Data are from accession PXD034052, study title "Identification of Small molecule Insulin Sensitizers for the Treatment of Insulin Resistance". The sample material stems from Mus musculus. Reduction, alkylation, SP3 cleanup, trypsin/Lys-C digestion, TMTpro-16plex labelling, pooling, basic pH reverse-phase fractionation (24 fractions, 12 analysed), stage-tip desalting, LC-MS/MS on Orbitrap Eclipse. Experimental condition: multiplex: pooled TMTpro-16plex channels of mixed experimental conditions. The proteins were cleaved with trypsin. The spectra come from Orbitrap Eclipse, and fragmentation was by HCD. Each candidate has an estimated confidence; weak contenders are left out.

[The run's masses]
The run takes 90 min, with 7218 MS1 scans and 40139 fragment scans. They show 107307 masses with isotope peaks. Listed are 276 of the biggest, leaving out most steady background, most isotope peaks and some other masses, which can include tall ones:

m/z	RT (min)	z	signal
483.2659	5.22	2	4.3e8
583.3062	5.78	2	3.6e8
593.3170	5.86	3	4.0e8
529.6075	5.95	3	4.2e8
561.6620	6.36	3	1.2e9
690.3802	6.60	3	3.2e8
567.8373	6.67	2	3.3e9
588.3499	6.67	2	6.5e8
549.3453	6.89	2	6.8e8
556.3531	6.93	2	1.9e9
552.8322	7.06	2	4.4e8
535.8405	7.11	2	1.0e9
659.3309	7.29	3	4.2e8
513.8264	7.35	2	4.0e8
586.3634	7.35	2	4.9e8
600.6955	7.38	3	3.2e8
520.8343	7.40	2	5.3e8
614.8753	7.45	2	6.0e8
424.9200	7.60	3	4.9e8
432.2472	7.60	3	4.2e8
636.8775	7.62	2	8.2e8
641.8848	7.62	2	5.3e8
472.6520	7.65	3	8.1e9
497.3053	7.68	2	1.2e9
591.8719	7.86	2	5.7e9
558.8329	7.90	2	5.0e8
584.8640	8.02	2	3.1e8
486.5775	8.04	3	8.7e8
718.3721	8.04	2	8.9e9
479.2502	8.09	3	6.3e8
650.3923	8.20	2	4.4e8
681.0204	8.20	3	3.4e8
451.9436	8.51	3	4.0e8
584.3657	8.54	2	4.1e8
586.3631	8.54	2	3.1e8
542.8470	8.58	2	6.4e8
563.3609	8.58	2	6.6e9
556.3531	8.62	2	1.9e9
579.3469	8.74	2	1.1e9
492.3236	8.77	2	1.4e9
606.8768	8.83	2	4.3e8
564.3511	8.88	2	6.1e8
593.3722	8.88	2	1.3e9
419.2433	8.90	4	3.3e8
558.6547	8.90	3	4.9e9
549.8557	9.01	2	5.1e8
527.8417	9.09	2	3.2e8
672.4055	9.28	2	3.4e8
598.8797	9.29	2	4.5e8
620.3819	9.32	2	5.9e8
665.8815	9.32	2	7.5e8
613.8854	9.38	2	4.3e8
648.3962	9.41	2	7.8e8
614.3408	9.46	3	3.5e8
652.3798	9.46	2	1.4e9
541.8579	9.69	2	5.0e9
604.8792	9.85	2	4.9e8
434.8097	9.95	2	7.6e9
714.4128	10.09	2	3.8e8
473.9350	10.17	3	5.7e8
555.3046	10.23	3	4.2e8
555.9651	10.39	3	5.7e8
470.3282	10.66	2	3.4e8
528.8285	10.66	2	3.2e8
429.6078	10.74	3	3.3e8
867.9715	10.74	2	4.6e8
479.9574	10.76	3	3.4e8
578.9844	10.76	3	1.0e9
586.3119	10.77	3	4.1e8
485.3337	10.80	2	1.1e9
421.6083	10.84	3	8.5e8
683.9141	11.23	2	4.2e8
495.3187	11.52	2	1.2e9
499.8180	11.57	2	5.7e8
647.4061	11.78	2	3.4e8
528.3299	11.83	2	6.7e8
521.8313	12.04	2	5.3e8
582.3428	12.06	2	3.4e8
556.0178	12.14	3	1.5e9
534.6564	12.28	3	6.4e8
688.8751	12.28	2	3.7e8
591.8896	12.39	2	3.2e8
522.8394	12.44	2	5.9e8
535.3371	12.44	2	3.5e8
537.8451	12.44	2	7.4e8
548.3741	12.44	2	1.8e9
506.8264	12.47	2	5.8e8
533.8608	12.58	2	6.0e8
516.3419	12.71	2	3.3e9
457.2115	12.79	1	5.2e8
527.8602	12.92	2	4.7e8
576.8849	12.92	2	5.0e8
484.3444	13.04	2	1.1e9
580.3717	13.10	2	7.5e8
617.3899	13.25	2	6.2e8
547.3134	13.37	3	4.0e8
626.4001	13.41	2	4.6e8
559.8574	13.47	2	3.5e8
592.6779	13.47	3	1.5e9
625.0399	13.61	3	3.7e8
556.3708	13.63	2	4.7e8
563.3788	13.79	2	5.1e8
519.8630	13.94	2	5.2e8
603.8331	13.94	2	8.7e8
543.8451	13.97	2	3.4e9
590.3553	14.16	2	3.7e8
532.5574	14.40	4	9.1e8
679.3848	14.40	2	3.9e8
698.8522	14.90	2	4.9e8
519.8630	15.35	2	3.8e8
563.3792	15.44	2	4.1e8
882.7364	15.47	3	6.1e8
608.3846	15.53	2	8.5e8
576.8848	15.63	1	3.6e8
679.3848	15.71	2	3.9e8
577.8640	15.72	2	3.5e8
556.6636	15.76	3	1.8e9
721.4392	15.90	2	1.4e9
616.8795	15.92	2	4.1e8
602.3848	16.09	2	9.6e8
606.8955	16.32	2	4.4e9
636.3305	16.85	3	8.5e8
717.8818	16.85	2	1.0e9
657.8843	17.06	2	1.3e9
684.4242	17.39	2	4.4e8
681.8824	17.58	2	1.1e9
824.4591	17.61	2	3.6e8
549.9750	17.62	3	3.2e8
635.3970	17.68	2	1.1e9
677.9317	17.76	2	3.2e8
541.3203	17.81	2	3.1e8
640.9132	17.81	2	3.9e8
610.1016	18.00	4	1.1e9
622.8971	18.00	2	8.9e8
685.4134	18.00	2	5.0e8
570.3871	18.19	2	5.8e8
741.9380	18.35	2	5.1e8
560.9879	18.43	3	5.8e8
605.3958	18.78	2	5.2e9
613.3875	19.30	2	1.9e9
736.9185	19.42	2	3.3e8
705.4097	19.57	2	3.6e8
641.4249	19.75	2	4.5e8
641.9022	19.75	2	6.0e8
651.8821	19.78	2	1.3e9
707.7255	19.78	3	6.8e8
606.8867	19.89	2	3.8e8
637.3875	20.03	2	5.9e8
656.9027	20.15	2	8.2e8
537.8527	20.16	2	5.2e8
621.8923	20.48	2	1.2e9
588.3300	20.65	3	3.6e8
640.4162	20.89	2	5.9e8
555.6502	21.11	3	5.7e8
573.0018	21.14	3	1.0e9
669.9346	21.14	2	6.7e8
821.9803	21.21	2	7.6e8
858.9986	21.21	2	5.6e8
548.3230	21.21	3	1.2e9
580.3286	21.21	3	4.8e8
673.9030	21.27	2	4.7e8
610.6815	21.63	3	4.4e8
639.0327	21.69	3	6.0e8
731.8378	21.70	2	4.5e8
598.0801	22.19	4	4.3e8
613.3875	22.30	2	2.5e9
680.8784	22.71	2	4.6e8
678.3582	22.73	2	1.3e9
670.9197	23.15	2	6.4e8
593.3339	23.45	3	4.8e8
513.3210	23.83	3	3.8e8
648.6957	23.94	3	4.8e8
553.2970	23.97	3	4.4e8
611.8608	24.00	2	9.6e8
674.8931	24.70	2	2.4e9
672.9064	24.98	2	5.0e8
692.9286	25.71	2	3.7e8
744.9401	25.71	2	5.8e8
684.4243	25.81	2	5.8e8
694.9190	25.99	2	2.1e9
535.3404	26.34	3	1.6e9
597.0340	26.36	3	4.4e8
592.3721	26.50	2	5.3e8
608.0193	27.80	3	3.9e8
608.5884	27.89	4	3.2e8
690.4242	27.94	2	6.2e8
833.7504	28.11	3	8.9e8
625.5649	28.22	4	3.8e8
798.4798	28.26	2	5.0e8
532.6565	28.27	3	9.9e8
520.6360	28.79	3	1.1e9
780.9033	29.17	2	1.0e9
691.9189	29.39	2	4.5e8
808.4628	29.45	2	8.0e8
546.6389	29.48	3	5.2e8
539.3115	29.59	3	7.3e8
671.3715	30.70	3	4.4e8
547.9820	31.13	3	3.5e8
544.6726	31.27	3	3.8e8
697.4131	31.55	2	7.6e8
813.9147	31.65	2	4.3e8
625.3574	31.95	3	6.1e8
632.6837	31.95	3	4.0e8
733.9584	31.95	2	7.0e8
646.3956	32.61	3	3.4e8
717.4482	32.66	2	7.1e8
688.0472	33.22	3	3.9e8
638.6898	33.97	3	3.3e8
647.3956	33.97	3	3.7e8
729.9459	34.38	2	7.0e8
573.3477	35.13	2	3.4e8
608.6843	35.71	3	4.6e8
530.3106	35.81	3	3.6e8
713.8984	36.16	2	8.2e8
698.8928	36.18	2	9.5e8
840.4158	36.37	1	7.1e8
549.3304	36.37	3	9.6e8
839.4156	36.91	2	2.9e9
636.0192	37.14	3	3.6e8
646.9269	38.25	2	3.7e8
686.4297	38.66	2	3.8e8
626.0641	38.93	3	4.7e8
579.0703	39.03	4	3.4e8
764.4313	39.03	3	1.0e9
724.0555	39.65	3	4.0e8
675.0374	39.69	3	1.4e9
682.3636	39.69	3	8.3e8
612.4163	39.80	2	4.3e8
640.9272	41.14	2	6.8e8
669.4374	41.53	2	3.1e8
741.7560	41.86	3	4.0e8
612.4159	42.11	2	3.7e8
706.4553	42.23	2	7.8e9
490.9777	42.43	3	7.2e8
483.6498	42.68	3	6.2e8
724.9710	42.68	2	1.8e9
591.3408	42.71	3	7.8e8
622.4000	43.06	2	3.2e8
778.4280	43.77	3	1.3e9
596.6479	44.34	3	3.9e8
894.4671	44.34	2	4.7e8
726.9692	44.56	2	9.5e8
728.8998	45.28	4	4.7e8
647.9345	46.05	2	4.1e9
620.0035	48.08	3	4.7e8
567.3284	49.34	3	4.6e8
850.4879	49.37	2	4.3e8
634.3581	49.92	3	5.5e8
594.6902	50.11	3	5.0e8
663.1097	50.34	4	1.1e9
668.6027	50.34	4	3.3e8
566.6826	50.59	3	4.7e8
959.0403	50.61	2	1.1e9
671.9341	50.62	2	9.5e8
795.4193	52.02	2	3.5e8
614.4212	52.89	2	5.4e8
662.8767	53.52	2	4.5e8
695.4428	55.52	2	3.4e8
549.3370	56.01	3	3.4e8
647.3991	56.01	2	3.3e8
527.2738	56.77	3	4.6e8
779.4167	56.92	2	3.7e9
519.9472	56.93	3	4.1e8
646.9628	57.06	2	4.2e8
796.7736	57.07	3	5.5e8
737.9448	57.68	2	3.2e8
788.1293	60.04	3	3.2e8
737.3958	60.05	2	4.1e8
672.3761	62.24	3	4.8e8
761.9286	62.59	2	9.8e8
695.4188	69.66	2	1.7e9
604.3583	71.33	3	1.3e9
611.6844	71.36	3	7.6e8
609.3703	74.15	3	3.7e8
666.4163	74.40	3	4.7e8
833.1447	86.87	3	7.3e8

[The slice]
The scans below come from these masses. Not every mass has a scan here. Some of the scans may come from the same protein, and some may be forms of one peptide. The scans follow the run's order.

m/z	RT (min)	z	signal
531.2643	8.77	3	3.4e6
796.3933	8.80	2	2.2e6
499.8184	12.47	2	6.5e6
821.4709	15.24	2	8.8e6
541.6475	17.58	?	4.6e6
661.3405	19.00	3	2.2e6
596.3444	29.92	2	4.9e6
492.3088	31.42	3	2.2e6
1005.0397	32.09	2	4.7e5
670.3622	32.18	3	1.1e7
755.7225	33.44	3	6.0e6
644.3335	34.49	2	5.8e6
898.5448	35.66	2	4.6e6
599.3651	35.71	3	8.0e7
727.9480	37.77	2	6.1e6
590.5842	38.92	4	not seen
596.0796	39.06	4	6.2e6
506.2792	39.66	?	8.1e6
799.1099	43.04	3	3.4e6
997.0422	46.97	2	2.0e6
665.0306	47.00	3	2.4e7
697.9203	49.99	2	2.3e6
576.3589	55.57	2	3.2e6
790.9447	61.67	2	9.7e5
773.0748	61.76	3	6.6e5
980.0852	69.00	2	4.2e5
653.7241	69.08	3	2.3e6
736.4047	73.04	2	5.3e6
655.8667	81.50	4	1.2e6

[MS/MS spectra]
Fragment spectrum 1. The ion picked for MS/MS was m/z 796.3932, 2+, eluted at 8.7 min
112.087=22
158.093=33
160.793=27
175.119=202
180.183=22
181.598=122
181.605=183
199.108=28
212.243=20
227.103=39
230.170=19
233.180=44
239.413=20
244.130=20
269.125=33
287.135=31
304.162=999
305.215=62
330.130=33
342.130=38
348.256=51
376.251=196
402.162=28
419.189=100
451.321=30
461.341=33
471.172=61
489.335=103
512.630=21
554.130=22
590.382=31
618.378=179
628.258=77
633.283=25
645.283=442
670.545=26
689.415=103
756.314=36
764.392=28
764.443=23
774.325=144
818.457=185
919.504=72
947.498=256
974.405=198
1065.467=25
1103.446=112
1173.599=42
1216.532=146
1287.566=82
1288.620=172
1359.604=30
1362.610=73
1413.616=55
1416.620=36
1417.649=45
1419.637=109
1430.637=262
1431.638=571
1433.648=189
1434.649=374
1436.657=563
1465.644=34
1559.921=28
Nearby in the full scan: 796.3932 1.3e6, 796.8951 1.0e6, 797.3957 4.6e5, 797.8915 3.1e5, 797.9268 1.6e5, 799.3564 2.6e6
Ion assignments: 112.087 -> imm. R-NH3; 158.093 -> y_1-NH3; 175.119 -> y_1; 199.108 -> int(EP-CO); 227.103 -> int(EP); 287.135 -> y_2-NH3; 304.162 -> y_2; 305.215 -> tag ion; 330.130 -> int(EAE); 342.130 -> int(PED); 348.256 -> a_1; 376.251 -> b_1; 402.162 -> y_3-NH3; 419.189 -> y_3; 461.341 -> a_2; 471.172 -> int(EPED); 489.335 -> b_2; 590.382 -> a_3; 618.378 -> b_3; 628.258 -> y_5-NH3; 645.283 -> y_5; 689.415 -> b_4; 756.314 -> y_6-H2O; 774.325 -> y_6; 818.457 -> b_5; 919.504 -> a_6; 947.498 -> b_6; 974.405 -> y_8; 1103.446 -> y_9; 1173.599 -> b_8; 1216.532 -> y_10; 1288.620 -> b_9
Possible peptides:
* [TMTpro]-ALEAEEPEDER	99%
From: Heterogeneous nuclear ribonucleoprotein U-like protein 1 (Hnrnpul1, Q8VDM6)

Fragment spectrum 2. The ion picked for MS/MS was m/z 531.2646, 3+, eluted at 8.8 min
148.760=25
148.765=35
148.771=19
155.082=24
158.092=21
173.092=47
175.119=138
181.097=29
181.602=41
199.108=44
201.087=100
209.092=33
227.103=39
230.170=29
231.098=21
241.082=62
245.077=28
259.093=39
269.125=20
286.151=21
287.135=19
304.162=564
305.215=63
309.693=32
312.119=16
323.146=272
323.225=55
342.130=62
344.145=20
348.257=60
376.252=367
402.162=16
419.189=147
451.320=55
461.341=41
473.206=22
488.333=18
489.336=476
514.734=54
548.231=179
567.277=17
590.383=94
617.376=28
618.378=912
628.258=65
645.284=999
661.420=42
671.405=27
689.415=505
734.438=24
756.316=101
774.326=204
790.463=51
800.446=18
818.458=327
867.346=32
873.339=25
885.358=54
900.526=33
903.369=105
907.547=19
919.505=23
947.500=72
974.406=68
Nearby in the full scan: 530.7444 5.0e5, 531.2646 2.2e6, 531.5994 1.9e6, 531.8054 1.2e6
Same neutral mass as scan 1, at another charge and at about the same time. Shared peaks include scan 1's b_5, b_6, y_1, y_2, y_3, y_5, y_6 and y_8.
Ion assignments: 158.092 -> y_1-NH3; 173.092 -> int(EA-CO); 175.119 -> y_1; 199.108 -> int(EP-CO); 201.087 -> int(EA); 209.092 -> int(EP-H2O); 227.103 -> int(EP); 231.098 -> int(EE-CO); 241.082 -> int(EE-H2O); 245.077 -> int(ED); 259.093 -> int(EE); 286.151 -> y_2-H2O; 287.135 -> y_2-NH3; 304.162 -> y_2; 305.215 -> tag ion; 323.146 -> y_5^2; 342.130 -> int(PED); 348.257 -> a_1; 376.252 -> b_1; 402.162 -> y_3-NH3; 419.189 -> y_3; 461.341 -> a_2; 489.336 -> b_2; 548.231 -> y_4; 590.383 -> a_3; 618.378 -> b_3; 628.258 -> y_5-NH3; 645.284 -> y_5; 661.420 -> a_4; 671.405 -> b_4-H2O; 689.415 -> b_4; 756.316 -> y_6-H2O; 774.326 -> y_6; 790.463 -> a_5; 800.446 -> b_5-H2O; 818.458 -> b_5; 885.358 -> y_7-H2O; 903.369 -> y_7; 919.505 -> a_6; 947.500 -> b_6; 974.406 -> y_8
Possible peptides:
* [TMTpro]-ALEAEEPEDER	99%
From: Heterogeneous nuclear ribonucleoprotein U-like protein 1 (Hnrnpul1, Q8VDM6)

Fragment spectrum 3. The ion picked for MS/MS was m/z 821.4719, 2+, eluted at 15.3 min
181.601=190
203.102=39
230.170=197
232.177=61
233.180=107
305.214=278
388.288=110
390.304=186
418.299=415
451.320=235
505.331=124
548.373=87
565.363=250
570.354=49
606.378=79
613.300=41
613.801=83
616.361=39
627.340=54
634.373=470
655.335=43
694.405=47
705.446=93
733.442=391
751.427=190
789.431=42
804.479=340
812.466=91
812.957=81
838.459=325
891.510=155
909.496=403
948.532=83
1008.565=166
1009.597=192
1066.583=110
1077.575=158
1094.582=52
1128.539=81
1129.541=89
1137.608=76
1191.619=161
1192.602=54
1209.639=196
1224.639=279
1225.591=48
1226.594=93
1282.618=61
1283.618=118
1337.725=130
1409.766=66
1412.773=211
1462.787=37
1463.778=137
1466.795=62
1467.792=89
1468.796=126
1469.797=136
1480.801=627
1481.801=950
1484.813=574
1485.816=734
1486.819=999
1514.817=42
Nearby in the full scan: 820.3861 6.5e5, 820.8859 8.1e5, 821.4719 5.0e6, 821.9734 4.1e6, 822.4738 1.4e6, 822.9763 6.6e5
Ion assignments: 305.214 -> tag ion; 390.304 -> a_1; 418.299 -> b_1; 451.320 -> y_1; 505.331 -> b_2; 565.363 -> y_2; 606.378 -> a_3; 616.361 -> b_3-H2O; 634.373 -> b_3; 694.405 -> y_3; 705.446 -> a_4; 733.442 -> b_4; 751.427 -> y_4; 804.479 -> b_5; 812.466 -> precursor-H2O^2; 812.957 -> precursor-NH3^2; 838.459 -> y_5; 891.510 -> b_6; 909.496 -> y_6; 948.532 -> b_7; 1008.565 -> y_7; 1077.575 -> b_8; 1137.608 -> y_8; 1191.619 -> b_9; 1224.639 -> y_9
Possible peptides:
* [TMTpro]-LSEVASGENK[TMTpro]	99%
From: 14-3-3 protein beta/alpha (Ywhab, Q9CQV8)

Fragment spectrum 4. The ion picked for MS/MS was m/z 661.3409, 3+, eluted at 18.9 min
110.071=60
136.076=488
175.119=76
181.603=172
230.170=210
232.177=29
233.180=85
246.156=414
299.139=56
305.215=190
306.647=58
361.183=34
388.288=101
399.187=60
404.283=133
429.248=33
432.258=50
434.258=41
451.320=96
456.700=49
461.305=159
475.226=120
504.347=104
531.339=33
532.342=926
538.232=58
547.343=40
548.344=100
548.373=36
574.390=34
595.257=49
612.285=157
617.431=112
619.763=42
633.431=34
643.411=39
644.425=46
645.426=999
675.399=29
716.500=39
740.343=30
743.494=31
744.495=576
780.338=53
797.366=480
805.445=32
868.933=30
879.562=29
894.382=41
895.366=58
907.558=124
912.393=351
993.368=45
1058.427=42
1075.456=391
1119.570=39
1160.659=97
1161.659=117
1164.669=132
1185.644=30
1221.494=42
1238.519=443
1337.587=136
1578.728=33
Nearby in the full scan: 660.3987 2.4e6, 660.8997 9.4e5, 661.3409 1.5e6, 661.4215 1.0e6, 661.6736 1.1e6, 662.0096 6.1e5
Ion assignments: 110.071 -> imm. H; 136.076 -> imm. Y; 175.119 -> y_1; 246.156 -> y_2; 305.215 -> tag ion; 306.647 -> y_5^2; 361.183 -> y_3; 399.187 -> y_7^2; 404.283 -> b_1; 456.700 -> y_8^2; 461.305 -> b_2; 475.226 -> y_4; 504.347 -> a_3; 532.342 -> b_3; 538.232 -> y_9^2; 595.257 -> y_5-NH3; 612.285 -> y_5; 617.431 -> a_4; 619.763 -> y_10^2; 645.426 -> b_4; 716.500 -> a_5; 740.343 -> y_6; 744.495 -> b_5; 780.338 -> y_7-NH3; 797.366 -> y_7; 868.933 -> b_13^2; 879.562 -> a_6; 894.382 -> y_8-H2O; 895.366 -> y_8-NH3; 907.558 -> b_6; 912.393 -> y_8; 1058.427 -> y_9-NH3; 1075.456 -> y_9; 1185.644 -> b_8; 1221.494 -> y_10-NH3; 1238.519 -> y_10; 1337.587 -> y_11; 1578.728 -> y_14
Possible peptides:
* [TMTpro]-VGAIVYYDGQHNDAR	99%
From: Glycerol-3-phosphate dehydrogenase, mitochondrial (Gpd2, Q64521)

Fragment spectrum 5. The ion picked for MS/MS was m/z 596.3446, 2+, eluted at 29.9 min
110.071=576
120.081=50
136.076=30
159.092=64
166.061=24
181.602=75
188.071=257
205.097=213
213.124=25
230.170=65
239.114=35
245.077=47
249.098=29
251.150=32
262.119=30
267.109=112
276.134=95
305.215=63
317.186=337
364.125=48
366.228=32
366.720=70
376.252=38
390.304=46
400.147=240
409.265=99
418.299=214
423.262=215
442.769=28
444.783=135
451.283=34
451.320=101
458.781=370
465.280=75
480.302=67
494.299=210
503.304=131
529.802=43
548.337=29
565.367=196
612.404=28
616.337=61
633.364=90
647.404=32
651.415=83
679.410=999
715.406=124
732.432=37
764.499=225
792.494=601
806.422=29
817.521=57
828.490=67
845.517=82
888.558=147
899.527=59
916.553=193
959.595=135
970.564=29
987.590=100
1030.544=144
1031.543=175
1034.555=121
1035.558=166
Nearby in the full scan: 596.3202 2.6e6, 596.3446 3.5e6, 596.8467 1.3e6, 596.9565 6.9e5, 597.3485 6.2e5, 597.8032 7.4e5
Ion assignments: 159.092 -> imm. W; 205.097 -> y_1; 276.134 -> y_2; 305.215 -> tag ion; 366.720 -> b_4^2; 423.262 -> b_5^2; 458.781 -> b_6^2; 494.299 -> b_7^2; 616.337 -> b_3-NH3; 633.364 -> b_3; 715.406 -> b_4-NH3; 732.432 -> b_4; 817.521 -> a_5; 828.490 -> b_5-NH3; 845.517 -> b_5; 888.558 -> a_6; 899.527 -> b_6-NH3; 916.553 -> b_6; 959.595 -> a_7; 970.564 -> b_7-NH3; 987.590 -> b_7
Possible peptides:
* [TMTpro]-RGDVLAAW	98%
From: Glycerol-3-phosphate dehydrogenase, mitochondrial (Gpd2, Q64521)

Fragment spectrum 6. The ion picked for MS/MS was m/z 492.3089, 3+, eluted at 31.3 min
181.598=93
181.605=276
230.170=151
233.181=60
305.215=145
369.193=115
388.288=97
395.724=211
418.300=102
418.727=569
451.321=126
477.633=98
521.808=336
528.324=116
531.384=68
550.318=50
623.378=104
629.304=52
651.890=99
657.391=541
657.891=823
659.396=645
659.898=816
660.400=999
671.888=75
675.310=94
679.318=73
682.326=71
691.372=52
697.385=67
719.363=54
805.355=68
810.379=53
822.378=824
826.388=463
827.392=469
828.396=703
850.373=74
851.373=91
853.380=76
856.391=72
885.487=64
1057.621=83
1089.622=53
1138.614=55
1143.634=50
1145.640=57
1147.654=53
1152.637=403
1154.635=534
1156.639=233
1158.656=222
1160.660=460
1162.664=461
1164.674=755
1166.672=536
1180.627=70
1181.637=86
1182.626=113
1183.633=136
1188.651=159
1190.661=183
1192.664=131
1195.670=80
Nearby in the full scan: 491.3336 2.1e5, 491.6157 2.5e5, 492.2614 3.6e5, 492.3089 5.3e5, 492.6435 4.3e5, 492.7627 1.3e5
Ion assignments: no ion series assigned
Possible peptides: unassigned

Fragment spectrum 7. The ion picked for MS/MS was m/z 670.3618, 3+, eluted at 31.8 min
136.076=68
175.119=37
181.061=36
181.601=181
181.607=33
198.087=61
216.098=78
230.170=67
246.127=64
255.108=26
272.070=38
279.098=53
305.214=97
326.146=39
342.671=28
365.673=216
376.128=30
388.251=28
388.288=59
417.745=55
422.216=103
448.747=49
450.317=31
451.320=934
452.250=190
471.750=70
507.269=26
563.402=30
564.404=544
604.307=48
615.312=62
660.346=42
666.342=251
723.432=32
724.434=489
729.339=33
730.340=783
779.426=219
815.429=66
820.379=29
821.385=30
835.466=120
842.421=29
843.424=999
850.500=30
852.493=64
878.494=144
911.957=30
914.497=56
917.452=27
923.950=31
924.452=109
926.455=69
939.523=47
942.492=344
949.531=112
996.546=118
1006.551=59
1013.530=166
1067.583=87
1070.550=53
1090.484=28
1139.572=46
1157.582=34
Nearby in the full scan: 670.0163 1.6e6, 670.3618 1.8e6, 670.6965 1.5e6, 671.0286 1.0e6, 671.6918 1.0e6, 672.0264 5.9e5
Ion assignments: 136.076 -> imm. Y; 198.087 -> int(SQ-H2O); 216.098 -> int(SQ); 279.098 -> int(YD); 305.214 -> tag ion; 376.128 -> int(SQC[Carbamidomethyl]); 451.320 -> y_1; 452.250 -> b_1; 564.404 -> y_2; 615.312 -> b_2; 666.342 -> b_3-CH4SO; 724.434 -> y_3; 730.340 -> b_3; 779.426 -> b_4-CH4SO; 815.429 -> a_4; 835.466 -> y_4-NH3; 843.424 -> b_4; 852.493 -> y_4; 878.494 -> b_5-CH4SO; 914.497 -> a_5; 939.523 -> y_5; 942.492 -> b_5; 949.531 -> b_6-CH4SO; 996.546 -> y_6; 1006.551 -> b_7-CH4SO; 1013.530 -> b_6; 1067.583 -> y_7; 1070.550 -> b_7; 1139.572 -> b_8-H2O; 1157.582 -> b_8
Possible peptides:
* [TMTpro]-M[Oxidation]YDLVAGSQC[Carbamidomethyl]LK[TMTpro]	99%
From: Glycerol-3-phosphate dehydrogenase, mitochondrial (Gpd2, Q64521)

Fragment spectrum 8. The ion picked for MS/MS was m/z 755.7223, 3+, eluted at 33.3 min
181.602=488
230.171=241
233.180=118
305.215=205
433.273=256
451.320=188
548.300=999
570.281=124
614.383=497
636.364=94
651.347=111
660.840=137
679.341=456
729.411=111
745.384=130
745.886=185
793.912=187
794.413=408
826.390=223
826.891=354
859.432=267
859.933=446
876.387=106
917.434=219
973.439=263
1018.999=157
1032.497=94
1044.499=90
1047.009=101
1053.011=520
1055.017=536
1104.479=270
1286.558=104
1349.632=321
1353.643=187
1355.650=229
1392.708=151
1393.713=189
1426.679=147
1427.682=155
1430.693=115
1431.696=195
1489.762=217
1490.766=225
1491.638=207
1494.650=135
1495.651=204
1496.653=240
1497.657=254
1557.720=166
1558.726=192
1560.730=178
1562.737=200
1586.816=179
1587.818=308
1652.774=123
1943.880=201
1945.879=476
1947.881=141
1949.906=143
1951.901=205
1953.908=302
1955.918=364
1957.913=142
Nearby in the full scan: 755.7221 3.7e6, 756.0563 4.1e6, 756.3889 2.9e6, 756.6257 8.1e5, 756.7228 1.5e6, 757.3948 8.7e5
Ion assignments: 305.215 -> tag ion; 433.273 -> b_1; 451.320 -> y_1; 548.300 -> b_2; 614.383 -> y_2; 651.347 -> a_3; 679.341 -> b_3; 745.384 -> y_11^2; 745.886 -> y_11^2 M+1; 793.912 -> y_12^2; 859.432 -> y_13^2; 859.933 -> y_13^2 M+1; 1392.708 -> y_10; 1393.713 -> y_10 M+1; 1489.762 -> y_11; 1490.766 -> y_11 M+1; 1586.816 -> y_12; 1587.818 -> y_12 M+1
Possible peptides:
* [TMTpro]-QDMPPPGGYGPIDYK[TMTpro] with a sodium ion in place of a proton (+21.982 Da); the site is not settled	90%
From: NADH dehydrogenase [ubiquinone] 1 alpha subcomplex subunit 13 (Ndufa13, Q9ERS2)

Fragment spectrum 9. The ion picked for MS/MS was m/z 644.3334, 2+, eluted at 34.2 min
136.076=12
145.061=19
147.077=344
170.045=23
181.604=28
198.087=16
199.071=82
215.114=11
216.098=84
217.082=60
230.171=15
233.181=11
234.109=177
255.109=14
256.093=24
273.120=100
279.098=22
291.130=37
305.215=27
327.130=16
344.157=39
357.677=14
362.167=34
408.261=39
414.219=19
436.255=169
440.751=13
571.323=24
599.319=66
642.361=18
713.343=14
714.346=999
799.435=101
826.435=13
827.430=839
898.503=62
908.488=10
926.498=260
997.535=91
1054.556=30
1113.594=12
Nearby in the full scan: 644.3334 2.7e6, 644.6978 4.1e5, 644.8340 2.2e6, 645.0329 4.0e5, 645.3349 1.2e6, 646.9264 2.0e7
Ion assignments: 136.076 -> imm. Y; 145.061 -> int(GS); 147.077 -> y_1; 216.098 -> y_2-H2O; 217.082 -> y_2-NH3; 234.109 -> y_2; 273.120 -> y_3-H2O; 279.098 -> int(YD); 291.130 -> y_3; 305.215 -> tag ion; 344.157 -> y_4-H2O; 362.167 -> y_4; 408.261 -> a_1; 436.255 -> b_1; 571.323 -> a_2; 599.319 -> b_2; 714.346 -> b_3; 799.435 -> a_4; 827.430 -> b_4; 898.503 -> a_5; 908.488 -> b_5-H2O; 926.498 -> b_5; 997.535 -> b_6; 1054.556 -> b_7
Possible peptides:
* [TMTpro]-MYDLVAGSQ	99%
From: Glycerol-3-phosphate dehydrogenase, mitochondrial (Gpd2, Q64521)

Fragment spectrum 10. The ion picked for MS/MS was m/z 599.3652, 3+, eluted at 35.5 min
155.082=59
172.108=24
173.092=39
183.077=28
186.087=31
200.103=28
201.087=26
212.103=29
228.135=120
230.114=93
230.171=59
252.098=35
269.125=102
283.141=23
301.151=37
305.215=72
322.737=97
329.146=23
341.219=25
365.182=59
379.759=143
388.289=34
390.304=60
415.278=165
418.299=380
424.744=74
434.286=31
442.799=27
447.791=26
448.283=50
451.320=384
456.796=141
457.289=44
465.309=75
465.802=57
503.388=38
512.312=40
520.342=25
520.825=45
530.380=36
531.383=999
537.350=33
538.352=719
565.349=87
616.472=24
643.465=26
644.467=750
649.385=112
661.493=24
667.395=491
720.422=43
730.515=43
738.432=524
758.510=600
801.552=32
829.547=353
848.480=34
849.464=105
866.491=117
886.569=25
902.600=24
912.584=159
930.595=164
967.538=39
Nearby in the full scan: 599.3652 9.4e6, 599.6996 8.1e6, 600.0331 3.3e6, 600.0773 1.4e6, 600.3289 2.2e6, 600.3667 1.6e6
Ion assignments: 155.082 -> int(AT-H2O); 172.108 -> int(QA-CO); 173.092 -> int(AT); 183.077 -> int(AE-H2O); 186.087 -> int(NA); 200.103 -> int(QA); 201.087 -> int(AE); 212.103 -> int(TQ-H2O); 228.135 -> int(LN); 230.114 -> int(TQ); 283.141 -> int(ATQ-H2O); 301.151 -> int(ATQ); 305.215 -> tag ion; 329.146 -> int(QAE); 341.219 -> int(ILN); 390.304 -> a_1; 418.299 -> b_1; 424.744 -> y_5-H2O^2; 451.320 -> y_1; 503.388 -> a_2; 520.342 -> y_2-H2O; 531.383 -> b_2; 538.352 -> y_2; 616.472 -> a_3; 644.467 -> b_3; 649.385 -> y_3-H2O; 667.395 -> y_3; 720.422 -> y_4-H2O; 730.515 -> a_4; 738.432 -> y_4; 758.510 -> b_4; 801.552 -> a_5; 829.547 -> b_5; 848.480 -> y_5-H2O; 849.464 -> y_5-NH3; 866.491 -> y_5; 902.600 -> a_6; 912.584 -> b_6-H2O; 930.595 -> b_6; 967.538 -> y_6
Possible peptides:
* [TMTpro]-LILNATQAESK[TMTpro]	99%
From: 14-3-3 protein beta/alpha (Ywhab, Q9CQV8)

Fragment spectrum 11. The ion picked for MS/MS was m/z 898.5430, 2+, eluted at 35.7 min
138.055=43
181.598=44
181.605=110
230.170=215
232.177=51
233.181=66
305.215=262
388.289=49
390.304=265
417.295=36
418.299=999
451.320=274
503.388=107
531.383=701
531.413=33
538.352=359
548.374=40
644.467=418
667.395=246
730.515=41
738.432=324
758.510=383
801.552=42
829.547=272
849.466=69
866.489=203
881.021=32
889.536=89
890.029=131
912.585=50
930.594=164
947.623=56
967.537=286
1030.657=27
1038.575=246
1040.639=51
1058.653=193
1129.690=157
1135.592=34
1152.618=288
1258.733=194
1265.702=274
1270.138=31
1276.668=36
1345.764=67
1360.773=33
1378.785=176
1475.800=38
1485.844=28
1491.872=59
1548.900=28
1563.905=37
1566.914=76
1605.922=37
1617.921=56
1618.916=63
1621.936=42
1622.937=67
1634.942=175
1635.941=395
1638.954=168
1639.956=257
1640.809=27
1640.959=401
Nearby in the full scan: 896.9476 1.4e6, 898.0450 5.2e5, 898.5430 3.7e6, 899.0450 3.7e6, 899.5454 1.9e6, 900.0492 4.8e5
The same neutral mass as scan 10, in a different charge state and at about the same time. Recurring here: scan 10's b_5, b_6, y_1, y_2, y_3, y_4, y_5 and y_6.
Ion assignments: 305.215 -> tag ion; 390.304 -> a_1; 418.299 -> b_1; 451.320 -> y_1; 503.388 -> a_2; 531.383 -> b_2; 538.352 -> y_2; 644.467 -> b_3; 667.395 -> y_3; 730.515 -> a_4; 738.432 -> y_4; 758.510 -> b_4; 801.552 -> a_5; 829.547 -> b_5; 849.466 -> y_5-NH3; 866.489 -> y_5; 889.536 -> precursor-H2O^2; 890.029 -> precursor-NH3^2; 912.585 -> b_6-H2O; 930.594 -> b_6; 967.537 -> y_6; 1030.657 -> a_7; 1038.575 -> y_7; 1040.639 -> b_7-H2O; 1058.653 -> b_7; 1129.690 -> b_8; 1135.592 -> y_8-NH3; 1152.618 -> y_8; 1258.733 -> b_9; 1265.702 -> y_9; 1345.764 -> b_10; 1360.773 -> y_10-H2O; 1378.785 -> y_10
Possible peptides:
* [TMTpro]-LILNATQAESK[TMTpro]	99%
From: 14-3-3 protein beta/alpha (Ywhab, Q9CQV8)

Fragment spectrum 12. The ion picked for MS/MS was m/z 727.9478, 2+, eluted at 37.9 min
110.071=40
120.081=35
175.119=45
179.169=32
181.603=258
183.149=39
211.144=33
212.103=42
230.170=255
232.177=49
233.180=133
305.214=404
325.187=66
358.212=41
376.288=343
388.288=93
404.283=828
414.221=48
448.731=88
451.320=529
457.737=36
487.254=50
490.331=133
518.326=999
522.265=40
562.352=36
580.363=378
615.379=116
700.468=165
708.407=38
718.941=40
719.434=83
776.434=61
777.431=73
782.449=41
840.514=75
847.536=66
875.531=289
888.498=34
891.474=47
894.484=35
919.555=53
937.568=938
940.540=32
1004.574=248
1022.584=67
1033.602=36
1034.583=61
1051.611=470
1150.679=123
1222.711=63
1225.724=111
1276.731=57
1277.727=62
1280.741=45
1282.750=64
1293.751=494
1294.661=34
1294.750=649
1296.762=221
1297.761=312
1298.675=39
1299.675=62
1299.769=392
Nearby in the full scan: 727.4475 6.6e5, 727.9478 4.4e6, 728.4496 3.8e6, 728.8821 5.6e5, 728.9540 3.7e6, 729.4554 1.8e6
Ion assignments: 120.081 -> imm. F; 183.149 -> int(PL-CO); 211.144 -> int(PL); 212.103 -> int(NP); 305.214 -> tag ion; 325.187 -> int(NPL); 358.212 -> int(PLF); 376.288 -> a_1; 404.283 -> b_1; 451.320 -> y_1; 487.254 -> int(PLFE); 490.331 -> a_2; 518.326 -> b_2; 562.352 -> y_2-H2O; 580.363 -> y_2; 615.379 -> b_3; 718.941 -> precursor-H2O^2; 719.434 -> precursor-NH3^2; 840.514 -> y_4; 847.536 -> a_5; 875.531 -> b_5; 919.555 -> y_5-H2O; 937.568 -> y_5; 1004.574 -> b_6; 1033.602 -> y_6-H2O; 1034.583 -> y_6-NH3; 1051.611 -> y_6
Possible peptides:
* [TMTpro]-VNPLFEK[TMTpro]	95%
From: Large ribosomal subunit protein eL8 (Rpl7a, P12970)

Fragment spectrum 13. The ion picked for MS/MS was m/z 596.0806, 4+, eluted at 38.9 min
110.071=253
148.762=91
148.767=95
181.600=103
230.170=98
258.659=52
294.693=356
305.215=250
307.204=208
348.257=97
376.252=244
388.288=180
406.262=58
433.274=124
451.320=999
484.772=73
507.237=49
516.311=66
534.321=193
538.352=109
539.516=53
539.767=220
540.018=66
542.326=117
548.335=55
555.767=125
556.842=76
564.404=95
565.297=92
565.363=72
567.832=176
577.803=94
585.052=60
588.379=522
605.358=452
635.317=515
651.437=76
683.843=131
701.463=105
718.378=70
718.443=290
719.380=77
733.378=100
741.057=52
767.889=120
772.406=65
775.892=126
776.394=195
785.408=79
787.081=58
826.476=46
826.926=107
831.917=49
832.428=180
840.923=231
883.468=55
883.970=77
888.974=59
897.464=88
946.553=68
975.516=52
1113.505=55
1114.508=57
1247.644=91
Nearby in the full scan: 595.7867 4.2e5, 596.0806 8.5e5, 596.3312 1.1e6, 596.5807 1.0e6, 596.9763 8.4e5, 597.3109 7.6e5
Ion assignments: 110.071 -> imm. H; 294.693 -> y_2^2; 305.215 -> tag ion; 433.274 -> b_1; 451.320 -> y_1; 516.311 -> b_2-H2O; 534.321 -> b_2; 556.842 -> y_7^2; 588.379 -> y_2; 605.358 -> b_3; 701.463 -> y_3; 718.378 -> y_10^2; 718.443 -> b_4; 775.892 -> y_11^2; 776.394 -> y_11^2 M+1; 832.428 -> y_12^2; 888.974 -> y_13^2; 946.553 -> b_6
Possible peptides:
* [TMTpro]-QTALLDADDPVSQLHK[TMTpro] plus a sodium ion in place of a proton (+21.982 Da), site not determined	90%
From: Recombining binding protein suppressor of hairless (Rbpj, P31266)

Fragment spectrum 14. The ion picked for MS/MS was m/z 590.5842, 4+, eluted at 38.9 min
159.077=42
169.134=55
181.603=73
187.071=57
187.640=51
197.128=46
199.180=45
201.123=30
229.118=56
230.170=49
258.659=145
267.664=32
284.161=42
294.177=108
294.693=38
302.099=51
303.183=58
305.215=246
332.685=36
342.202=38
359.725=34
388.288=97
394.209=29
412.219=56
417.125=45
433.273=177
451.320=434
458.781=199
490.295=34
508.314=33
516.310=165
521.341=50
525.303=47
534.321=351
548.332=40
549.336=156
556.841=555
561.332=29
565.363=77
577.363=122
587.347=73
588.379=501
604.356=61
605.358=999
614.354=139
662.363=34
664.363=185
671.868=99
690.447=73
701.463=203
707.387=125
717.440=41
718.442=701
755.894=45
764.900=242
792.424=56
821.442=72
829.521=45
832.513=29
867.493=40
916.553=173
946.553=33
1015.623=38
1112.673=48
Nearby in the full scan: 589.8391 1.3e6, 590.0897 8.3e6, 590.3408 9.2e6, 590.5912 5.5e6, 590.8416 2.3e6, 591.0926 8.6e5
Against scan 13, this peptide measures about 21.99 Da lighter. Recurring here: scan 13's b_3, b_4, b_6, y_1, y_2, y_2^2, y_3 and y_7^2. Moved by the same mass, divided by the ion's charge: that scan's y_10^2 to 707.387, y_11^2 to 764.900, y_12^2 to 821.442.
Ion assignments: 159.077 -> int(DA-CO); 169.134 -> int(PV-CO); 187.071 -> int(DA); 197.128 -> int(PV); 201.123 -> int(LD-CO); 229.118 -> int(LD); 284.161 -> int(PVS); 294.693 -> y_2^2; 302.099 -> int(DAD); 305.215 -> tag ion; 342.202 -> int(LLD); 412.219 -> int(PVSQ); 417.125 -> int(DADD); 433.273 -> b_1; 451.320 -> y_1; 458.781 -> y_5^2; 508.314 -> y_6^2; 516.310 -> b_2-H2O; 525.303 -> int(PVSQL); 534.321 -> b_2; 548.332 -> y_7-NH3^2; 556.841 -> y_7^2; 577.363 -> a_3; 587.347 -> b_3-H2O; 588.379 -> y_2; 605.358 -> b_3; 614.354 -> y_8^2; 662.363 -> int(PVSQLH); 671.868 -> y_9^2; 690.447 -> a_4; 701.463 -> y_3; 707.387 -> y_10^2; 718.442 -> b_4; 755.894 -> y_11-H2O^2; 764.900 -> y_11^2; 821.442 -> y_12^2; 829.521 -> y_4; 916.553 -> y_5; 946.553 -> b_6; 1015.623 -> y_6; 1112.673 -> y_7
Possible peptides:
* [TMTpro]-QTALLDADDPVSQLHK[TMTpro]	99%
From: Recombining binding protein suppressor of hairless (Rbpj, P31266)

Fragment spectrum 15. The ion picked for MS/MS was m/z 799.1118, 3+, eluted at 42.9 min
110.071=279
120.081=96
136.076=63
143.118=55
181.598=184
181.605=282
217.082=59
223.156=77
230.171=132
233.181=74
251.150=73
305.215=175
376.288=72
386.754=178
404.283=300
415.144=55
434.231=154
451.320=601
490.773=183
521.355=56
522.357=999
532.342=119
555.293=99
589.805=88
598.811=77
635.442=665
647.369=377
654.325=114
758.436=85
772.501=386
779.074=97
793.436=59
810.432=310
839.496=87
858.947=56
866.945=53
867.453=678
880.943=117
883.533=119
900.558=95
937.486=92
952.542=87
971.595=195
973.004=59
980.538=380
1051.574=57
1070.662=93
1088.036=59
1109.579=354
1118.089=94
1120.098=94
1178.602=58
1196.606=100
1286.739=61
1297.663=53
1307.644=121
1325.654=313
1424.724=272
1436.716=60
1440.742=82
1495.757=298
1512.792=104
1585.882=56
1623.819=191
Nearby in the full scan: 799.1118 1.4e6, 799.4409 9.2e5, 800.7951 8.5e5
Ion assignments: 110.071 -> imm. H; 136.076 -> imm. Y; 217.082 -> int(ES); 223.156 -> int(HL-CO); 251.150 -> int(HL); 305.215 -> tag ion; 376.288 -> a_1; 386.754 -> y_4^2; 404.283 -> b_1; 451.320 -> y_1; 522.357 -> y_2; 532.342 -> b_2; 635.442 -> y_3; 647.369 -> b_3; 772.501 -> y_4; 810.432 -> b_4; 867.453 -> b_5; 880.943 -> b_13^2; 883.533 -> y_5-NH3; 900.558 -> y_5; 937.486 -> b_14^2; 952.542 -> a_6; 971.595 -> y_6; 973.004 -> b_15^2; 980.538 -> b_6; 1070.662 -> y_7; 1109.579 -> b_7; 1178.602 -> b_8-H2O; 1196.606 -> b_8; 1286.739 -> y_9; 1297.663 -> a_9; 1307.644 -> b_9-H2O; 1325.654 -> b_9; 1424.724 -> b_10; 1495.757 -> b_11; 1585.882 -> y_12; 1623.819 -> b_12
Possible peptides:
* [TMTpro]-VQDYGLESEVAQHLAK[TMTpro]	99%
From: Glycerol-3-phosphate dehydrogenase, mitochondrial (Gpd2, Q64521)

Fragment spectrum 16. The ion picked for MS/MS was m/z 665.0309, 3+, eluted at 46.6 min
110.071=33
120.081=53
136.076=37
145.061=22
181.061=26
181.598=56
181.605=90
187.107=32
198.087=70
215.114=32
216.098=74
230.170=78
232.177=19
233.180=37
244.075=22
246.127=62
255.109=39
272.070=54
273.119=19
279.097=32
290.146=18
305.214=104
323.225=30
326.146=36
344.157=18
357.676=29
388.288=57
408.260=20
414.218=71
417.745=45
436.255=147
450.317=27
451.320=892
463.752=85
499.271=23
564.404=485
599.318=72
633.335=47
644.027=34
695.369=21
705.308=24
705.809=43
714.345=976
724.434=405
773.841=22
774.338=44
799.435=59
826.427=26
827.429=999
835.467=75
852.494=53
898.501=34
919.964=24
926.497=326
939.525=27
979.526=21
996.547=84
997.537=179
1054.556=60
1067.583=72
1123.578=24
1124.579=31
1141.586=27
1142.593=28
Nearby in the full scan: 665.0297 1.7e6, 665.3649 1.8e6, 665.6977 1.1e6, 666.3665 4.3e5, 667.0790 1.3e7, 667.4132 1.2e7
Relative to scan 7, the neutral mass is about 15.99 Da lighter. Recurring here: scan 7's y_1, y_2, y_3, y_4, y_5, y_6 and y_7. Moved by the same mass: that scan's b_1 to 436.255, b_2 to 599.318, b_3 to 714.345, b_4 to 827.429, b_5 to 926.497.
Ion assignments: 136.076 -> imm. Y; 145.061 -> int(GS); 198.087 -> int(SQ-H2O); 216.098 -> int(SQ); 255.109 -> int(GSQ-H2O); 273.119 -> int(GSQ); 279.097 -> int(YD); 305.214 -> tag ion; 344.157 -> int(AGSQ); 408.260 -> a_1; 436.255 -> b_1; 451.320 -> y_1; 564.404 -> y_2; 599.318 -> b_2; 714.345 -> b_3; 724.434 -> y_3; 799.435 -> a_4; 827.429 -> b_4; 835.467 -> y_4-NH3; 852.494 -> y_4; 898.501 -> a_5; 926.497 -> b_5; 939.525 -> y_5; 979.526 -> b_6-H2O; 996.547 -> y_6; 997.537 -> b_6; 1054.556 -> b_7; 1067.583 -> y_7; 1123.578 -> b_8-H2O; 1124.579 -> b_8-H2O M+1; 1141.586 -> b_8; 1142.593 -> b_8 M+1
Possible peptides:
* [TMTpro]-MYDLVAGSQC[Carbamidomethyl]LK[TMTpro]	99%
From: Glycerol-3-phosphate dehydrogenase, mitochondrial (Gpd2, Q64521)

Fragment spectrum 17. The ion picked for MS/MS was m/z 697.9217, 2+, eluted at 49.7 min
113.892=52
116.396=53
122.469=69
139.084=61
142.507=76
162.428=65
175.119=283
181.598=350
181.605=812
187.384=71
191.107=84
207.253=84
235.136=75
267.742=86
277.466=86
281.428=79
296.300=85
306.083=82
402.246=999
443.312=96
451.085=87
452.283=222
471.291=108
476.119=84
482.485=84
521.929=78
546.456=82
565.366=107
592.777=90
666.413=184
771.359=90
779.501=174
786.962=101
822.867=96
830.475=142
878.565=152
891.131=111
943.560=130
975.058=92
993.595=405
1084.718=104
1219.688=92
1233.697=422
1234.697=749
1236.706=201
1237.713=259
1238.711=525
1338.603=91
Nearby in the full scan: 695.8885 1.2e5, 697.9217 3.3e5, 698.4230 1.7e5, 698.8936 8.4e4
Ion assignments: 175.119 -> y_1; 402.246 -> y_3; 452.283 -> b_1; 565.366 -> b_2; 666.413 -> b_3; 779.501 -> b_4; 830.475 -> y_7; 878.565 -> b_5; 943.560 -> y_8; 993.595 -> b_6
Possible peptides:
* [TMTpro]-FITIVDVQR	99%
From: Glycerol-3-phosphate dehydrogenase, mitochondrial (Gpd2, Q64521)

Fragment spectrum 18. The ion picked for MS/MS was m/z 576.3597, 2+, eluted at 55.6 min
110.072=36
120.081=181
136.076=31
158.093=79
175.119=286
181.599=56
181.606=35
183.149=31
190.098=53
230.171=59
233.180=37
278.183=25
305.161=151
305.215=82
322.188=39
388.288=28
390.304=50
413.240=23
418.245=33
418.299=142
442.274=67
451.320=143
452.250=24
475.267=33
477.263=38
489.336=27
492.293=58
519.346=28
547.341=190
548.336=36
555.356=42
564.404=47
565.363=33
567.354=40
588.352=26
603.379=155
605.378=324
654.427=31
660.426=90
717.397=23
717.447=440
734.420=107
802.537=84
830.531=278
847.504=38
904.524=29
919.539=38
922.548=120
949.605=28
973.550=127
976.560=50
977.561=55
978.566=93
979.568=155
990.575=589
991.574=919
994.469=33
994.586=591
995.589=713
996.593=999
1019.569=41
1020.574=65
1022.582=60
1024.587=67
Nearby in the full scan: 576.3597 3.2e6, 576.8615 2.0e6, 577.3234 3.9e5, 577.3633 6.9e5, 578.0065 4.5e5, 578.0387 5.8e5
Ion assignments: 120.081 -> imm. F; 158.093 -> y_1-NH3; 175.119 -> y_1; 305.161 -> y_2-NH3; 305.215 -> tag ion; 322.188 -> y_2; 390.304 -> a_1; 413.240 -> int(ELGL); 418.245 -> y_3-NH3; 418.299 -> b_1; 475.267 -> y_4-NH3; 492.293 -> y_4; 519.346 -> a_2; 547.341 -> b_2; 567.354 -> precursor-H2O^2; 588.352 -> y_5-NH3; 605.378 -> y_5; 660.426 -> b_3; 717.397 -> y_6-NH3; 717.447 -> b_4; 734.420 -> y_6; 802.537 -> a_5; 830.531 -> b_5
Possible peptides:
* [TMTpro]-LELGLFR	98%
From: GDP-D-glucose phosphorylase 1 (Gdpgp1, Q3TLS3)

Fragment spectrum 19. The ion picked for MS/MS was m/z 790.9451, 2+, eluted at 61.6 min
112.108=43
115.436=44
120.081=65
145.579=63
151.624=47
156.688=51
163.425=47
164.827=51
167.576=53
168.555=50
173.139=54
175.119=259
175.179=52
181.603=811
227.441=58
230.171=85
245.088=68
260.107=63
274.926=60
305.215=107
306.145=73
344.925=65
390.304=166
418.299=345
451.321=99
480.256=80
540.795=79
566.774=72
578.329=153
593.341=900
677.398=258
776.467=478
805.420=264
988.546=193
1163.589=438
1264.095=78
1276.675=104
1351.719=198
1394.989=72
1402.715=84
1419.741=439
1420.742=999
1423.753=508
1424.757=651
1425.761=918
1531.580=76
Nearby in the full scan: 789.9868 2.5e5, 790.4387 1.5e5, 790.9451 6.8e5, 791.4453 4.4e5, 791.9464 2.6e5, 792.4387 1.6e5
Ion assignments: 120.081 -> imm. F; 175.119 -> y_1; 305.215 -> tag ion; 306.145 -> int(SAF); 390.304 -> a_1; 418.299 -> b_1; 480.256 -> y_4; 578.329 -> b_2; 593.341 -> y_5; 677.398 -> b_3; 776.467 -> b_4; 805.420 -> y_7; 988.546 -> b_6; 1163.589 -> y_10
Possible peptides:
* [TMTpro]-LC[Carbamidomethyl]VVPDISAFR	99%
From: Recombining binding protein suppressor of hairless (Rbpj, P31266)

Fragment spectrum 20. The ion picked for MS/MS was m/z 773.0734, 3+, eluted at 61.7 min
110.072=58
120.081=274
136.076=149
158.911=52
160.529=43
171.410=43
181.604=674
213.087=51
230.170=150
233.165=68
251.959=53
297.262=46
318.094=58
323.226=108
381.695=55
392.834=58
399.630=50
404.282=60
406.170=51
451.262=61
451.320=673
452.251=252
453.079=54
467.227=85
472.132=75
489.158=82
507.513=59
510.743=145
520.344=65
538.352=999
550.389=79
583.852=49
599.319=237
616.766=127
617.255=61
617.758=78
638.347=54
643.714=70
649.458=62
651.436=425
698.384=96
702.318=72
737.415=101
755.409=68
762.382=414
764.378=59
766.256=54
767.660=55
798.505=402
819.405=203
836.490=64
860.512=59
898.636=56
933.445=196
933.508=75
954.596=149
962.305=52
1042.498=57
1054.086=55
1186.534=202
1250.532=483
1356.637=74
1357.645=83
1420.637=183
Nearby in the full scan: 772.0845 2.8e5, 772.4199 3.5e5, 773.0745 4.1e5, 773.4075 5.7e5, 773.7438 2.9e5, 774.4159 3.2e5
Ion assignments: 120.081 -> imm. F; 136.076 -> imm. Y; 318.094 -> int(SDD); 451.320 -> y_1; 452.251 -> b_1; 520.344 -> y_2-H2O; 538.352 -> y_2; 599.319 -> b_2; 651.436 -> y_3; 698.384 -> b_3-CH4SO; 755.409 -> b_4-CH4SO; 762.382 -> b_3; 798.505 -> y_4; 819.405 -> b_4; 933.445 -> b_5; 954.596 -> y_6; 1186.534 -> b_8-CH4SO; 1250.532 -> b_8; 1356.637 -> b_10-CH4SO; 1357.645 -> b_10-CH4SO M+1; 1420.637 -> b_10
Possible peptides:
* [TMTpro]-M[Oxidation]FYGNSDDIGVFLSK[TMTpro]	99%
From: Recombining binding protein suppressor of hairless (Rbpj, P31266)

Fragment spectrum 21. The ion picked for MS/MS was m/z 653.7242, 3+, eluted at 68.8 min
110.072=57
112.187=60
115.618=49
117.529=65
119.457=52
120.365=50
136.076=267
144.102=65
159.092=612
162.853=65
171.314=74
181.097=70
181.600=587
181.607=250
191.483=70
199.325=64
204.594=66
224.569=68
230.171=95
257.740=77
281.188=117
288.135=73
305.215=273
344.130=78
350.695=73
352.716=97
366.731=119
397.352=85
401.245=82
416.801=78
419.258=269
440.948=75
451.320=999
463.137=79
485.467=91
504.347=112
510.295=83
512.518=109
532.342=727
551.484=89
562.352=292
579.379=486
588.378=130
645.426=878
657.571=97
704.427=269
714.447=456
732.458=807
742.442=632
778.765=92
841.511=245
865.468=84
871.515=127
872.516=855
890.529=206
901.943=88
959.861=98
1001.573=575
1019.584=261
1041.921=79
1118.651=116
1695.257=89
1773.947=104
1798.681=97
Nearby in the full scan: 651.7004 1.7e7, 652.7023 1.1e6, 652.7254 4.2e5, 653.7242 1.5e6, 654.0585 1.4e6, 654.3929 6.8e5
Ion assignments: 136.076 -> imm. Y; 159.092 -> imm. W; 288.135 -> int(WT); 305.215 -> tag ion; 419.258 -> b_1; 451.320 -> y_1; 504.347 -> a_2; 532.342 -> b_2; 562.352 -> y_2-NH3; 579.379 -> y_2; 645.426 -> b_3; 714.447 -> b_4-H2O; 732.458 -> b_4; 742.442 -> y_3; 841.511 -> y_4; 1001.573 -> b_6-H2O; 1019.584 -> b_6; 1118.651 -> b_7
Possible peptides:
* [TMTpro]-NILSWTVVYQK[TMTpro]	99%
From: Alpha-galactosidase A (Gla, P51569)

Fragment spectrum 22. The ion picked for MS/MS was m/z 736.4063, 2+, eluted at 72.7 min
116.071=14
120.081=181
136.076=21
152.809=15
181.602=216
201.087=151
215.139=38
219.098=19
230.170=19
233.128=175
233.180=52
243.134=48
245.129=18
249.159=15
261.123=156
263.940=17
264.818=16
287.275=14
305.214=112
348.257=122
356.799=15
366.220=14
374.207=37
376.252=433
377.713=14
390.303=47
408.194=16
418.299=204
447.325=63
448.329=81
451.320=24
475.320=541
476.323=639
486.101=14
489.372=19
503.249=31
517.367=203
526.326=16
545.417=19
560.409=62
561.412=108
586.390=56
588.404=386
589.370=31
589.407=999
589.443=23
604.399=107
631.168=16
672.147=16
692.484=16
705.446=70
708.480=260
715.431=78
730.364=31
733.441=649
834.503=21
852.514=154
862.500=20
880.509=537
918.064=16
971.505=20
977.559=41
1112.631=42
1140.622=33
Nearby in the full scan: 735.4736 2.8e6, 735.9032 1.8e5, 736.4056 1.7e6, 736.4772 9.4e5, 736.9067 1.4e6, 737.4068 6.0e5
Ion assignments: 120.081 -> imm. F; 136.076 -> imm. Y; 201.087 -> y_2-H2O; 219.098 -> y_2; 305.214 -> tag ion; 374.207 -> int(PYI); 390.303 -> a_1; 408.194 -> int(FPY); 418.299 -> b_1; 489.372 -> a_2; 503.249 -> int(PYIE); 517.367 -> b_2; 586.390 -> b_3-H2O; 604.399 -> b_3; 705.446 -> a_4; 715.431 -> b_4-H2O; 733.441 -> b_4; 852.514 -> a_5; 862.500 -> b_5-H2O; 880.509 -> b_5; 977.559 -> b_6; 1112.631 -> a_7; 1140.622 -> b_7
Possible peptides:
* [TMTpro]-LVSEFPYIEA	99%
From: Glycerol-3-phosphate dehydrogenase, mitochondrial (Gpd2, Q64521)

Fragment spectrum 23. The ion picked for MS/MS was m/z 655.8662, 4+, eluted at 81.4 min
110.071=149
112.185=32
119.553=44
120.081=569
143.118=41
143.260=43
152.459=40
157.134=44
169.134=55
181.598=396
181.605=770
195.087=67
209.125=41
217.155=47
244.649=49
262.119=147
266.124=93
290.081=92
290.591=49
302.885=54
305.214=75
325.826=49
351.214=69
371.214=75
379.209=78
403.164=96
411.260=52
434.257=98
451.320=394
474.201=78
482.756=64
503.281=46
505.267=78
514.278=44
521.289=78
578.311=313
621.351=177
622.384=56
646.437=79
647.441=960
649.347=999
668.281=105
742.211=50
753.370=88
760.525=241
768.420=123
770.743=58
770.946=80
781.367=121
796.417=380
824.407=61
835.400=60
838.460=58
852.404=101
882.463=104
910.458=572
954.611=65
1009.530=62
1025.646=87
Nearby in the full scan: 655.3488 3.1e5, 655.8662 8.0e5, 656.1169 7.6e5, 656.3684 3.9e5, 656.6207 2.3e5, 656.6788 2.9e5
Ion assignments: 110.071 -> imm. H; 120.081 -> imm. F; 195.087 -> int(GH); 262.119 -> int(FN); 266.124 -> int(AGH); 290.081 -> int(C[Carbamidomethyl]E); 305.214 -> tag ion; 379.209 -> int(LAGH); 403.164 -> int(LC[Carbamidomethyl]E); 434.257 -> b_1; 451.320 -> y_1; 474.201 -> int(ALC[Carbamidomethyl]E); 503.281 -> b_2-H2O; 521.289 -> b_2; 578.311 -> b_3; 621.351 -> a_4; 647.441 -> y_3; 649.347 -> b_4; 760.525 -> y_4; 768.420 -> a_5; 770.946 -> y_11^2; 796.417 -> b_5; 882.463 -> a_6; 910.458 -> b_6; 954.611 -> y_6; 1009.530 -> b_7; 1025.646 -> y_7
Possible peptides:
* [TMTpro]-ESGAFNVALC[Carbamidomethyl]ELAGHLPVK[TMTpro]	99%
From: GDP-D-glucose phosphorylase 1 (Gdpgp1, Q3TLS3)

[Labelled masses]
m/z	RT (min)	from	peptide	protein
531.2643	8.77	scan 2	[TMTpro]-ALEAEEPEDER	Hnrnpul1
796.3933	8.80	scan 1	[TMTpro]-ALEAEEPEDER	Hnrnpul1
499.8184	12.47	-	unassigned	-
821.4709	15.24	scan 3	[TMTpro]-LSEVASGENK[TMTpro]	Ywhab
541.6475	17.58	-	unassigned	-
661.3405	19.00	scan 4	[TMTpro]-VGAIVYYDGQHNDAR	Gpd2
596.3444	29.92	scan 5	[TMTpro]-RGDVLAAW	Gpd2
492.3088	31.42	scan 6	unassigned	-
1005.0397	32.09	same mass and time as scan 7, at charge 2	[TMTpro]-M[Oxidation]YDLVAGSQC[Carbamidomethyl]LK[TMTpro]	Gpd2
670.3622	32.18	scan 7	[TMTpro]-M[Oxidation]YDLVAGSQC[Carbamidomethyl]LK[TMTpro]	Gpd2
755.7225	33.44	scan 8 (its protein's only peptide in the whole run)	[TMTpro]-QDMPPPGGYGPIDYK[TMTpro] with a sodium ion in place of a proton (+21.982 Da) (unlocalised)	Ndufa13 (rests on one peptide)
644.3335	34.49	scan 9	[TMTpro]-MYDLVAGSQ	Gpd2
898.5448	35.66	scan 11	[TMTpro]-LILNATQAESK[TMTpro]	Ywhab
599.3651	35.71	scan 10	[TMTpro]-LILNATQAESK[TMTpro]	Ywhab
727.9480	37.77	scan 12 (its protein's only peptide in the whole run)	[TMTpro]-VNPLFEK[TMTpro]	Rpl7a (rests on one peptide)
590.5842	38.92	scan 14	[TMTpro]-QTALLDADDPVSQLHK[TMTpro]	Rbpj
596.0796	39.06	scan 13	[TMTpro]-QTALLDADDPVSQLHK[TMTpro] with a sodium ion in place of a proton (+21.982 Da); the site is not settled	Rbpj
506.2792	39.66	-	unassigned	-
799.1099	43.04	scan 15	[TMTpro]-VQDYGLESEVAQHLAK[TMTpro]	Gpd2
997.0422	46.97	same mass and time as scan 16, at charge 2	[TMTpro]-MYDLVAGSQC[Carbamidomethyl]LK[TMTpro]	Gpd2
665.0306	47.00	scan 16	[TMTpro]-MYDLVAGSQC[Carbamidomethyl]LK[TMTpro]	Gpd2
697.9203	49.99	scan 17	[TMTpro]-FITIVDVQR	Gpd2
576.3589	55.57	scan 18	[TMTpro]-LELGLFR	Gdpgp1
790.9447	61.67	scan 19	[TMTpro]-LC[Carbamidomethyl]VVPDISAFR	Rbpj
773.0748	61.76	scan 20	[TMTpro]-M[Oxidation]FYGNSDDIGVFLSK[TMTpro]	Rbpj
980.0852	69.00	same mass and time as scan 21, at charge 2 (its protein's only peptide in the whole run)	[TMTpro]-NILSWTVVYQK[TMTpro]	Gla (rests on one peptide)
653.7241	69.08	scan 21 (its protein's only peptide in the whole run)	[TMTpro]-NILSWTVVYQK[TMTpro]	Gla (rests on one peptide)
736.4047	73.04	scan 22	[TMTpro]-LVSEFPYIEA	Gpd2
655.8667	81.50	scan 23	[TMTpro]-ESGAFNVALC[Carbamidomethyl]ELAGHLPVK[TMTpro]	Gdpgp1

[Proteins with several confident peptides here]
- Scans 3, 10 and 11: 2 peptides of 14-3-3 protein beta/alpha (Ywhab, Q9CQV8). These scans cover residues 107-117 and 131-140 of its 246 residues.
- Scans 4, 5, 7, 9, 15, 16, 17 and 22: 7 peptides of Glycerol-3-phosphate dehydrogenase, mitochondrial (Gpd2, Q64521). These scans cover residues 179-190, 213-227, 391-398, 484-499, 526-535 and 642-650 of its 727 residues.
- Scans 13, 14, 19 and 20: 3 peptides of Recombining binding protein suppressor of hairless (Rbpj, P31266). These scans cover residues 171-185, 296-311 and 428-438 of its 526 residues.
- Scans 18 and 23: 2 peptides of GDP-D-glucose phosphorylase 1 (Gdpgp1, Q3TLS3). These scans cover residues 71-77 and 325-343 of its 386 residues.